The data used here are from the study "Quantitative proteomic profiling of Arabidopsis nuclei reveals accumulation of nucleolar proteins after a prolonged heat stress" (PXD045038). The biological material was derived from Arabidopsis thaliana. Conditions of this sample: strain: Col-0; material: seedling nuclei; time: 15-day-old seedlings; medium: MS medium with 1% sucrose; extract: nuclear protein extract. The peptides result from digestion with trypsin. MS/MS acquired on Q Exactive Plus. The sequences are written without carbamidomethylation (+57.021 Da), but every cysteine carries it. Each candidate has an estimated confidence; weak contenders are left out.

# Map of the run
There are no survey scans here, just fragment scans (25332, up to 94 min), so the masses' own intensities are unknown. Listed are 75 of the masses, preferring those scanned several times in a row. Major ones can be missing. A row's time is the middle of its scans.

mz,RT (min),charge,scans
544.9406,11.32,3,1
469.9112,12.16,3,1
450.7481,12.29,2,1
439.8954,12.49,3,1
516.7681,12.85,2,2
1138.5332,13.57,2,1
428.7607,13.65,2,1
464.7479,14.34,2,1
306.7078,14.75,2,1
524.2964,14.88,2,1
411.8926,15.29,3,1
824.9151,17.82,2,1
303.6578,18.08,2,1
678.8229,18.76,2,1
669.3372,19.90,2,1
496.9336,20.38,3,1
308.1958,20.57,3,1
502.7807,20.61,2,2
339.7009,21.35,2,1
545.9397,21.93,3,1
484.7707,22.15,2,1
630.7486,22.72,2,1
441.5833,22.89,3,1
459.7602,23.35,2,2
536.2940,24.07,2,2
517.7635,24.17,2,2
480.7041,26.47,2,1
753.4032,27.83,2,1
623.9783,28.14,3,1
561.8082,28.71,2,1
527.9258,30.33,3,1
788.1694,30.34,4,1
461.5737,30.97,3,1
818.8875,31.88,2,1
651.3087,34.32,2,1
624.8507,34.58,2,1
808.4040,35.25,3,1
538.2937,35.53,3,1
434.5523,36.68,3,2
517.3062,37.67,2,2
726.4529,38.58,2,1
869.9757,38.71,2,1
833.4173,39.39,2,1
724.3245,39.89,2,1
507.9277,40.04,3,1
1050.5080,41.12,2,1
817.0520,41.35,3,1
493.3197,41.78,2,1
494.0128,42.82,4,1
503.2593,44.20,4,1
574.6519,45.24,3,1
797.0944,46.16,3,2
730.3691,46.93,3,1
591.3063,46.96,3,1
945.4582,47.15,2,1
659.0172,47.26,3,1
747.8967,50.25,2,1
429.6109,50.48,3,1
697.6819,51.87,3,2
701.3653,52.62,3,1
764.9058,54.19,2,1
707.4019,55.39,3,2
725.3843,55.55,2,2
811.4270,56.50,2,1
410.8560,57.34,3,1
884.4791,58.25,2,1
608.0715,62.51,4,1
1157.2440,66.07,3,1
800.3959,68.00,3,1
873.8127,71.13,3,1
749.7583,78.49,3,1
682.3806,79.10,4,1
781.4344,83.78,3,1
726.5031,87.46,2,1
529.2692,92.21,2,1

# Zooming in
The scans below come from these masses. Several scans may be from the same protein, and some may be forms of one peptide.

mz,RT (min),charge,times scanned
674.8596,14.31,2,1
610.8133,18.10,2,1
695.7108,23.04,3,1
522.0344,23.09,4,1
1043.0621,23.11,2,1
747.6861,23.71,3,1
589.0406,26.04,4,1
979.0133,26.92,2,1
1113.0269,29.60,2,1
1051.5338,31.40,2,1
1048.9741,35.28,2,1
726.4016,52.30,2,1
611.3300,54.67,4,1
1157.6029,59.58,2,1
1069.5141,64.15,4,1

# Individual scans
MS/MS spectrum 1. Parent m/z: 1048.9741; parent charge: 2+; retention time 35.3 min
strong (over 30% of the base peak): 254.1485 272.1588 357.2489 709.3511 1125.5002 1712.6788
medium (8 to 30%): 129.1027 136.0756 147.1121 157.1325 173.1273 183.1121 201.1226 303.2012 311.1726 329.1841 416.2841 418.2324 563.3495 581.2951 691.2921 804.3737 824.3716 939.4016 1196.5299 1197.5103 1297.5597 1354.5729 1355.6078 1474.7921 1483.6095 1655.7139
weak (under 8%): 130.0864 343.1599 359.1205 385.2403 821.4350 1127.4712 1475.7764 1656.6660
Fragment matches:
ion	m/z
y1 +K	147.11
y3 +GV	303.20
y4 +D	418.23
y5 +Y	581.30
y7 +GA	709.35
y8 +D	824.37
y9 +D	939.40
y10 +W	1125.50
y11 +A	1196.53
y12 +T	1297.56
y13 +G	1354.57
y14 +E	1483.61
y16 +GD	1655.71
y17 +G	1712.68
b2 +LS	201.12
b3 +A	272.16
b4 +I	385.24
y1-H2O	129.10
y1-NH3	130.09
b2-H2O	183.11
b3-H2O	254.15
a2	173.13
a4	357.25
internal IGGD	343.16
internal GGDE	359.12
immonium Y	136.08
Peptide: LSAIGGDEGTAWDDGAYDGVK
Match confidence: 99%
Other possibilities: none

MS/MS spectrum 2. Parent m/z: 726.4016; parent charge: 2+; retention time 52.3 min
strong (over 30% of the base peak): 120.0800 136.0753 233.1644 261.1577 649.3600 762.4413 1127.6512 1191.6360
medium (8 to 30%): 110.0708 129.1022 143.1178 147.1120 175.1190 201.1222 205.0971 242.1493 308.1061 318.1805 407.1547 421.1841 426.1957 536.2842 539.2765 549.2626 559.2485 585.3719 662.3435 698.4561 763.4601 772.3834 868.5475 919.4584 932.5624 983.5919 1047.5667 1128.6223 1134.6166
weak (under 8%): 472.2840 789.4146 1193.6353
Fragment matches:
ion	m/z
y1 +R	175.12
y4 +TM(+15.99)L	536.28
y5 +I	649.36
y6 +I	762.44
y8 +GL	932.56
y9 +D	1047.57
y10 +S	1134.62
y11 +G	1191.64
b2 +IF	261.16
b3 +G	318.18
y4-CH4SO	472.28
y5-CH4SO	585.37
y6-CH4SO	698.46
y9-CH4SO	983.59
b6-H2O	559.25
a2	233.16
internal FG	205.10
internal FGSD	407.15
immonium F	120.08
Peptide: IFGSDGLIITM(+15.99)LR
Match confidence: 99%
Other possibilities: none

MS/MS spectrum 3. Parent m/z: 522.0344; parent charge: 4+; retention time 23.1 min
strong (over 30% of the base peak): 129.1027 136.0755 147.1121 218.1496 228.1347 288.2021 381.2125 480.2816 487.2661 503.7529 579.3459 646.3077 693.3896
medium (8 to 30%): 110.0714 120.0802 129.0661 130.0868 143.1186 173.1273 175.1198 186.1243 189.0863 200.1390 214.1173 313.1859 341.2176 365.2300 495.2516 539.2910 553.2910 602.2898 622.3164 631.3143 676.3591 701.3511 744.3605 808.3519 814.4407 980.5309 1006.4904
Fragment matches:
ion	m/z
y1 +K	147.11
y2 +A	218.15
y3 +Y	381.21
y4 +V	480.28
y5 +V	579.35
y6 +N	693.39
y9 +SSI	980.53
b3 +KVH	365.23
b10	1006.49
b10^2	503.75
b11^2 +V	553.29
y1-H2O	129.10
y1-NH3	130.09
y2-H2O	200.14
y6-NH3	676.36
b10-NH3^2	495.25
b13-H2O^2	631.31
internal NV-CO	186.12
internal NV	214.12
internal IN	228.13
internal NVV	313.19
immonium H	110.07
immonium Y	136.08
Peptide: KVHVGQGQDGVSSINVVYAK
Match confidence: 90%
Other possibilities: none

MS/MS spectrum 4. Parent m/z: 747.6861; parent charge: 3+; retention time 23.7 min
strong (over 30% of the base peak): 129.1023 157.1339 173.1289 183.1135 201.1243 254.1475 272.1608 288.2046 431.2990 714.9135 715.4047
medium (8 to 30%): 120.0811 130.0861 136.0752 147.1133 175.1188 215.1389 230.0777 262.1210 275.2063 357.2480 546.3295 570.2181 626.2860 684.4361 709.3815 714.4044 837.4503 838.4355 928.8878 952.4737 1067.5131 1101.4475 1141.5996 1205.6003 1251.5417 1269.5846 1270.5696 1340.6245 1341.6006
Against scan 1, the neutral mass is about 144.10 Da heavier. The peaks in common include scan 1's b2, b3 and y1. Moved by the same mass: that scan's y10 to 1269.58 (y11 here), y11 to 1340.62 (y12 here).
Fragment matches:
ion	m/z
y1 +K	147.11
y2 +K	275.21
y4 +GV	431.30
y5 +D	546.33
y6 +Y	709.38
y8 +GA	837.45
y9 +D	952.47
y10 +D	1067.51
y11 +W(+15.99)	1269.58
y12 +A	1340.62
y18^2	928.89
b2 +LS	201.12
b3 +A	272.16
y1-H2O	129.10
y1-NH3	130.09
y3-NH3	357.25
y11-H2O	1251.54
y11-H2O^2	626.29
b2-H2O	183.11
b3-H2O	254.15
a2	173.13
internal GGD	230.08
immonium Y	136.08
Peptide: LSAIGGDEGTAW(+15.99)DDGAYDGVKK
Match confidence: 90%
Other possibilities: none

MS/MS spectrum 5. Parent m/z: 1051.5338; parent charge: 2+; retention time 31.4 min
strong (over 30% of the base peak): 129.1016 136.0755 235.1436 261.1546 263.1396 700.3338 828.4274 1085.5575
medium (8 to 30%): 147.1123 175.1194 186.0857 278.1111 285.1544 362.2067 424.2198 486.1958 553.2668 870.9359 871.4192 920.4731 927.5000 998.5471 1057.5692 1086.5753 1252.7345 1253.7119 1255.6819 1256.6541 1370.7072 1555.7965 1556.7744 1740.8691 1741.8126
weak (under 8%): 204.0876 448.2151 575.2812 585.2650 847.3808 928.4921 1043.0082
Fragment matches:
ion	m/z
y1 +K	147.11
y2 +N	261.15
y3 +Y	424.22
y4 +E	553.27
y5 +F	700.33
y6 +K	828.43
y7 +V	927.50
y8 +A	998.55
y9 +S	1085.56
y11 +GI	1255.68
y12 +D	1370.71
y14 +GQ	1555.80
y16 +GQ	1740.87
y16^2	870.94
y17^2 +V	920.47
b2 +VY	263.14
b3 +V	362.21
b8	847.38
y1-H2O	129.10
b13-H2O	1256.65
a2	235.14
precursor-NH3^2	1043.01
immonium Y	136.08
Peptide: VYVGQGQDGISAVKFEYNK
Match confidence: 99%
Other possibilities: none

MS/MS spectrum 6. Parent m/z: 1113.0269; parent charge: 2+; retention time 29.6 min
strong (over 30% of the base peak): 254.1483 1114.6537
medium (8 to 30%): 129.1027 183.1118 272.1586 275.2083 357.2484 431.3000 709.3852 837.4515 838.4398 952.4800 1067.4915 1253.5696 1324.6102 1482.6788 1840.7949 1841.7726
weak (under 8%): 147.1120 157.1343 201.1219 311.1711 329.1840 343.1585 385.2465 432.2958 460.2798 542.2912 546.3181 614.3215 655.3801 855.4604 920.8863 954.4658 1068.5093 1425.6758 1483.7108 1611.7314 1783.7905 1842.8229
Against scan 4, this peptide measures about 16.00 Da lighter. The peaks in common include that scan's y1, y2, y4, y5, y6, y8, y9 and y10. Shifted by that mass, divided by the ion's charge: that scan's y11 to 1253.57, y12 to 1324.61, y18^2 to 920.89.
Fragment matches:
ion	m/z
y1 +K	147.11
y2 +K	275.21
y4 +GV	431.30
y5 +D	546.32
y6 +Y	709.39
y8 +GA	837.45
y9 +D	952.48
y10 +D	1067.49
y11 +W	1253.57
y12 +A	1324.61
y13 +T	1425.68
y14 +G	1482.68
y15 +E	1611.73
y17 +GD	1783.79
y18 +G	1840.79
y18^2	920.89
b2 +LS	201.12
b3 +A	272.16
b4 +I	385.25
b7 +GGD	614.32
y1-H2O	129.10
y3-NH3	357.25
b2-H2O	183.11
b3-H2O	254.15
b11-H2O	954.47
internal IGGD	343.16
Peptide: LSAIGGDEGTAWDDGAYDGVKK
Match confidence: 99%
Other possibilities: none

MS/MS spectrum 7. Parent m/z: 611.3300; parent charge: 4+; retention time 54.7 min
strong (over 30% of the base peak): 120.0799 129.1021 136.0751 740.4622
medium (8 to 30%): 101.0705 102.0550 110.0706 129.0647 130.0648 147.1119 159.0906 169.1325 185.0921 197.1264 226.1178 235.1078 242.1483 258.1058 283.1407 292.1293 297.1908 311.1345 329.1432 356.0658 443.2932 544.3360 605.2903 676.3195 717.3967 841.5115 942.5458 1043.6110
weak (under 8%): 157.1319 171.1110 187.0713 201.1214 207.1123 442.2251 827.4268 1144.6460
Fragment matches:
ion	m/z
y1 +K	147.11
y4 +PAK	443.29
y5 +T	544.34
y7 +PV	740.46
y8 +T	841.51
y9 +T	942.55
y10 +T	1043.61
y11 +T	1144.65
y16^2	827.43
b2 +AG	129.06
b3 +E	258.11
b4 +A	329.14
b5 +L	442.23
b6 +Y	605.29
b7 +A	676.32
y1-H2O	129.10
b4-H2O	311.13
a2	101.07
internal PV-CO	169.13
internal LG	171.11
internal GE	187.07
internal PV	197.13
internal VT	201.12
internal YA-CO	207.11
internal YA	235.11
internal ALG	242.15
internal PAK	297.19
immonium E	102.06
immonium F	120.08
immonium Y	136.08
Peptide: AGEALYALGAYFATTTTPVTPAKK
Match confidence: 98%
Other possibilities: none

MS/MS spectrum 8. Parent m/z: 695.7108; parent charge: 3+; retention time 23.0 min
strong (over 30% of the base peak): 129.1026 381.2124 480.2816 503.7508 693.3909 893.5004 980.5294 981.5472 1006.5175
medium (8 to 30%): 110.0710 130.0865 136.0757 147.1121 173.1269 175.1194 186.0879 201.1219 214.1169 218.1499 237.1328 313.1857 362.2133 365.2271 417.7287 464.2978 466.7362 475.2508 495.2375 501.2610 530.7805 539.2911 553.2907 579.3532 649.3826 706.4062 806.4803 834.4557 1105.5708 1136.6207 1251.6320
Same neutral mass as scan 3, at another charge and at about the same time. Shared peaks include that scan's b11^2, y1, y2, y3, y4, y5, y6 and y9.
Fragment matches:
ion	m/z
y1 +K	147.11
y2 +A	218.15
y3 +Y	381.21
y4 +V	480.28
y5 +V	579.35
y6 +N	693.39
y7 +I	806.48
y8 +S	893.50
y9 +S	980.53
y11 +GV	1136.62
b3 +KVH	365.23
b4 +V	464.30
b6 +GQ	649.38
b7 +G	706.41
b8 +Q	834.46
b8^2	417.73
b9^2 +D	475.25
b10 +G	1006.52
b10^2	503.75
b11 +V	1105.57
b11^2	553.29
y1-H2O	129.10
y1-NH3	130.09
y2-NH3	201.12
b9-NH3^2	466.74
b10-NH3^2	495.24
internal GQ	186.09
internal NV	214.12
internal VH	237.13
internal NVV	313.19
immonium H	110.07
immonium Y	136.08
Peptide: KVHVGQGQDGVSSINVVYAK
Match confidence: 99%
Other possibilities: none

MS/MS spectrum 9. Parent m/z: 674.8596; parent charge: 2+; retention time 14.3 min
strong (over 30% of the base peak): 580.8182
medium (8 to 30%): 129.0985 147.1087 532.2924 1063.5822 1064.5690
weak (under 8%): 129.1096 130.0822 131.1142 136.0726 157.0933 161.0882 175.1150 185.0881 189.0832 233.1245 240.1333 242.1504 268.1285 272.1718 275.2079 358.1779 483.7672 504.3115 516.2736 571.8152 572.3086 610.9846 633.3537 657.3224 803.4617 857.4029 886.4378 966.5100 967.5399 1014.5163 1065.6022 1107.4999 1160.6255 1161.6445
Fragment matches:
ion	m/z
y2 +KK	275.21
y4 +TQ	504.31
y5 +E	633.35
y7 +GL	803.46
y8 +Y	966.51
y8^2	483.77
y9 +P	1063.58
y9^2	532.29
y10 +P	1160.63
y10^2	580.82
y10-H2O^2	571.82
y10-NH3^2	572.31
b3-H2O	268.13
internal PPY	358.18
internal PPYGLE	657.32
Peptide: TSPPYGLETQKK
Match confidence: 99%
Other possibilities: none

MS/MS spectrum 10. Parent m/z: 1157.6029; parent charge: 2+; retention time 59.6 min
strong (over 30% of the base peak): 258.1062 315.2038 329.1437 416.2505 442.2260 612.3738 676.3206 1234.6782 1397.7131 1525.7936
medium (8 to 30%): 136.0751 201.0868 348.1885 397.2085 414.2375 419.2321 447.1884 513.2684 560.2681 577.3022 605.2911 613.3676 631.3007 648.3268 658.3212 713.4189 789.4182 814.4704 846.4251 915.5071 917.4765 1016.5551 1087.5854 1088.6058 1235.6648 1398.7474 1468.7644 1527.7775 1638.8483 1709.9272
Against scan 7, the neutral mass is about 128.10 Da lighter. Recurring here: that scan's b3, b4, b5, b6 and b7. Moved by the same mass: scan 7's y7 to 612.37 (y6 here), y8 to 713.42 (y7 here), y10 to 915.51 (y9 here), y11 to 1016.56 (y10 here).
Fragment matches:
ion	m/z
y3 +PAK	315.20
y4 +T	416.25
y6 +PV	612.37
y7 +T	713.42
y8 +T	814.47
y9 +T	915.51
y10 +T	1016.56
y11 +A	1087.59
y12 +F	1234.68
y13 +Y	1397.71
y14 +A	1468.76
y15 +G	1525.79
y16 +L	1638.85
y17 +A	1709.93
b3 +AGE	258.11
b4 +A	329.14
b5 +L	442.23
b6 +Y	605.29
b7 +A	676.32
b8 +L	789.42
b9 +G	846.43
b10 +A	917.48
b7-H2O	658.32
internal EA	201.09
internal ALY	348.19
immonium Y	136.08
Peptide: AGEALYALGAYFATTTTPVTPAK
Match confidence: 99%
Other possibilities: none

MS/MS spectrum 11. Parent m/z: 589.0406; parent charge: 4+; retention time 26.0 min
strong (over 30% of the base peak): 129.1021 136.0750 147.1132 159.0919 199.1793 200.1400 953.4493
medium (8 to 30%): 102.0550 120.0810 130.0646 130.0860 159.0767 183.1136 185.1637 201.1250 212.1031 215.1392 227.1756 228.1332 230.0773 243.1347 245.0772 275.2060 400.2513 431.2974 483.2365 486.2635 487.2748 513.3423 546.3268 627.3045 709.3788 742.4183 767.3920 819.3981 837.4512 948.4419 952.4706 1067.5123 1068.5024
Compared with scan 6, the neutral mass is about 128.09 Da heavier. Shared peaks include that scan's y1, y2, y4, y5, y6, y8, y9 and y10. Shifted by that mass: scan 6's b3 to 400.25 (b4 here), b4 to 513.34 (b5 here), b7 to 742.42 (b8 here).
Fragment matches:
ion	m/z
y1 +K	147.11
y2 +K	275.21
y4 +GV	431.30
y5 +D	546.33
y6 +Y	709.38
y8 +GA	837.45
y9 +D	952.47
y10 +D	1067.51
y11^2 +W	627.30
b4	400.25
b5 +I	513.34
b8 +GGD	742.42
y1-H2O	129.10
y1-NH3	130.09
internal IGG	228.13
internal GGD	230.08
immonium E	102.06
immonium Y	136.08
immonium W	159.09
Peptide: KLSAIGGDEGTAWDDGAYDGVKK
Match confidence: 99%
Other possibilities: none

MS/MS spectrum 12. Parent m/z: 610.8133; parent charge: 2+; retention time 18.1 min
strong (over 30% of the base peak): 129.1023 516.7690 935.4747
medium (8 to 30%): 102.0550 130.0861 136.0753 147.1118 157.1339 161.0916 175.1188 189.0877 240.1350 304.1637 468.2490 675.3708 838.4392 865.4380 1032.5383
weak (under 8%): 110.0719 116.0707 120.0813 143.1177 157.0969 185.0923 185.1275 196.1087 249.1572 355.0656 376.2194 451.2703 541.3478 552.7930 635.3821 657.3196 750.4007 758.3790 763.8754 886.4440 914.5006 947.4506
Compared with scan 9, this peptide measures about 128.09 Da lighter. Shifted by that mass, divided by the ion's charge: scan 9's y2 to 147.11 (y1 here), y4 to 376.22 (y3 here), y7 to 675.37 (y6 here), y9 to 935.47 (y8 here), y9^2 to 468.25 (y8^2 here).
Fragment matches:
ion	m/z
y1 +K	147.11
y3 +TQ	376.22
y6 +GLE	675.37
y7 +Y	838.44
y8 +P	935.47
y8^2	468.25
y9 +P	1032.54
y9^2	516.77
b2 +TS	189.09
y1-H2O	129.10
y1-NH3	130.09
a2	161.09
internal SP-CO	157.10
internal SP	185.09
immonium E	102.06
immonium Y	136.08
Peptide: TSPPYGLETQK
Match confidence: 99%
Other possibilities: none

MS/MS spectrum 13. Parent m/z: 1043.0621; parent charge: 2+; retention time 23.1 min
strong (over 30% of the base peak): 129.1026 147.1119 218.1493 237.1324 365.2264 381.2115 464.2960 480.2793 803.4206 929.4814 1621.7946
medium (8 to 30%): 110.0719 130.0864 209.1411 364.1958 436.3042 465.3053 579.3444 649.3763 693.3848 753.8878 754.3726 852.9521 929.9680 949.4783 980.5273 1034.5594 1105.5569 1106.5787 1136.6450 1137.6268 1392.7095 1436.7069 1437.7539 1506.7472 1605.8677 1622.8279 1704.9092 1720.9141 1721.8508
Same neutral mass as scan 8, in a different charge state and at about the same time. Recurring here: scan 8's y1, y2, y3, y4, y5, y6, y9 and y11.
Fragment matches:
ion	m/z
y1 +K	147.11
y2 +A	218.15
y3 +Y	381.21
y4 +V	480.28
y5 +V	579.34
y6 +N	693.38
y9 +SSI	980.53
y11 +GV	1136.65
y16	1621.79
y17 +V	1720.91
y18^2 +H	929.48
b3 +KVH	365.23
b4 +V	464.30
b6 +GQ	649.38
b9 +GQD	949.48
b11 +GV	1105.56
b14 +SSI	1392.71
b15 +N	1506.75
b15^2	753.89
b16^2 +V	803.42
b17 +V	1704.91
b17^2	852.95
y1-H2O	129.10
y1-NH3	130.09
a4	436.30
precursor-NH3^2	1034.56
internal VH	237.13
immonium H	110.07
Peptide: KVHVGQGQDGVSSINVVYAK
Match confidence: 99%
Other possibilities: none

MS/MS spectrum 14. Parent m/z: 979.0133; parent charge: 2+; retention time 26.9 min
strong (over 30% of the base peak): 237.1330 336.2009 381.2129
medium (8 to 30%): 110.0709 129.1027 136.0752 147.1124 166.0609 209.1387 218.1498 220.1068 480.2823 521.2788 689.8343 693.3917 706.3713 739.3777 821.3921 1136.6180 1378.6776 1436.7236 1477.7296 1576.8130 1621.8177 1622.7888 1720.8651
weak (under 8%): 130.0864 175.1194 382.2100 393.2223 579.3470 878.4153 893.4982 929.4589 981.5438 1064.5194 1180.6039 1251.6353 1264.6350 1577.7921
Relative to scan 3, this peptide measures about 128.10 Da lighter. Shared peaks include that scan's y1, y2, y3, y4, y5 and y6. Shifted by that mass: that scan's b3 to 237.13 (b2 here).
Fragment matches:
ion	m/z
y1 +K	147.11
y2 +A	218.15
y3 +Y	381.21
y4 +V	480.28
y5 +V	579.35
y6 +N	693.39
y8 +SI	893.50
y11 +GVS	1136.62
y12 +D	1251.64
y14 +GQ	1436.72
y16 +GQ	1621.82
y17 +V	1720.87
y18^2 +H	929.46
b2 +VH	237.13
b3 +V	336.20
b4 +G	393.22
b5 +Q	521.28
b7 +GQ	706.37
b8 +D	821.39
b9 +G	878.42
b11 +VS	1064.52
b13 +SI	1264.64
b14 +N	1378.68
b14^2	689.83
b15 +V	1477.73
b15^2	739.38
b16 +V	1576.81
y1-H2O	129.10
y1-NH3	130.09
a2	209.14
immonium H	110.07
immonium Y	136.08
Peptide: VHVGQGQDGVSSINVVYAK
Match confidence: 99%
Other possibilities: none

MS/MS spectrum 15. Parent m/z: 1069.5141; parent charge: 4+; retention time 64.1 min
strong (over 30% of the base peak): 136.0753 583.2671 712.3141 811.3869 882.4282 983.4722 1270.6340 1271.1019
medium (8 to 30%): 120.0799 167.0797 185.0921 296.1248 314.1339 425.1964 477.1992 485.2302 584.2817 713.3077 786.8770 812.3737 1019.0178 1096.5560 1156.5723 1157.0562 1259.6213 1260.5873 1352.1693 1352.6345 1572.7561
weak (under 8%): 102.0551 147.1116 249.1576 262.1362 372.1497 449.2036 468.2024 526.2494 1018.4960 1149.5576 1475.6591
Fragment matches:
ion	m/z
y1 +K	147.11
y2 +D	262.14
y3 +Y	425.20
y4 +T	526.25
y5 +G	583.27
y6 +E	712.31
y7 +V	811.39
y8 +A	882.43
y9 +T	983.47
y10 +I	1096.56
y11 +Y	1259.62
y14 +PSE	1572.76
y14^2	786.88
b4	372.15
b5 +I	485.23
b12	1149.56
b20^2	1018.50
b22^2 +FE	1156.57
b24^2 +ID	1270.63
b25^2 +Y	1352.17
b5-NH3	468.20
internal PS-H2O	167.08
internal PS	185.09
internal PSE-H2O	296.12
internal PSE	314.13
internal YPSE	477.20
immonium E	102.06
immonium F	120.08
immonium Y	136.08
Peptide: GAENIVGGEHGKPTLLGFEEFEIDYPSEYITAVEGTYDK
Match confidence: 90%
Other possibilities: none

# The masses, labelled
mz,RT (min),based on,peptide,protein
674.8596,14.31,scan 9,TSPPYGLETQKK,JAL33
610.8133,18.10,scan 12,TSPPYGLETQK,JAL33
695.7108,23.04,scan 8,KVHVGQGQDGVSSINVVYAK,JAL33
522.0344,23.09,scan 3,KVHVGQGQDGVSSINVVYAK,JAL33
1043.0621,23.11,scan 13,KVHVGQGQDGVSSINVVYAK,JAL33
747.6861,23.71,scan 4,LSAIGGDEGTAW(+15.99)DDGAYDGVKK,JAL33
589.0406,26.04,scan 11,KLSAIGGDEGTAWDDGAYDGVKK,JAL33
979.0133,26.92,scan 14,VHVGQGQDGVSSINVVYAK,JAL33
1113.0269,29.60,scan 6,LSAIGGDEGTAWDDGAYDGVKK,JAL33
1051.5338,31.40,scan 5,VYVGQGQDGISAVKFEYNK,JAL33
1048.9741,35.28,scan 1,LSAIGGDEGTAWDDGAYDGVK,JAL33
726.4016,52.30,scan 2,IFGSDGLIITM(+15.99)LR,JAL33
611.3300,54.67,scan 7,AGEALYALGAYFATTTTPVTPAKK,JAL33
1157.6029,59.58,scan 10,AGEALYALGAYFATTTTPVTPAK,JAL33
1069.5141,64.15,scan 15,GAENIVGGEHGKPTLLGFEEFEIDYPSEYITAVEGTYDK,JAL33

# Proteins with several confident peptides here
- Scans 1, 2, 3, 4, 5, 6, 7, 8, 9, 10, 11, 12, 13, 14 and 15: 12 peptides of Jacalin-related lectin 33 (JAL33, O04311). These scans cover residues 26-45, 104-115 and 133-249 of its 300 residues.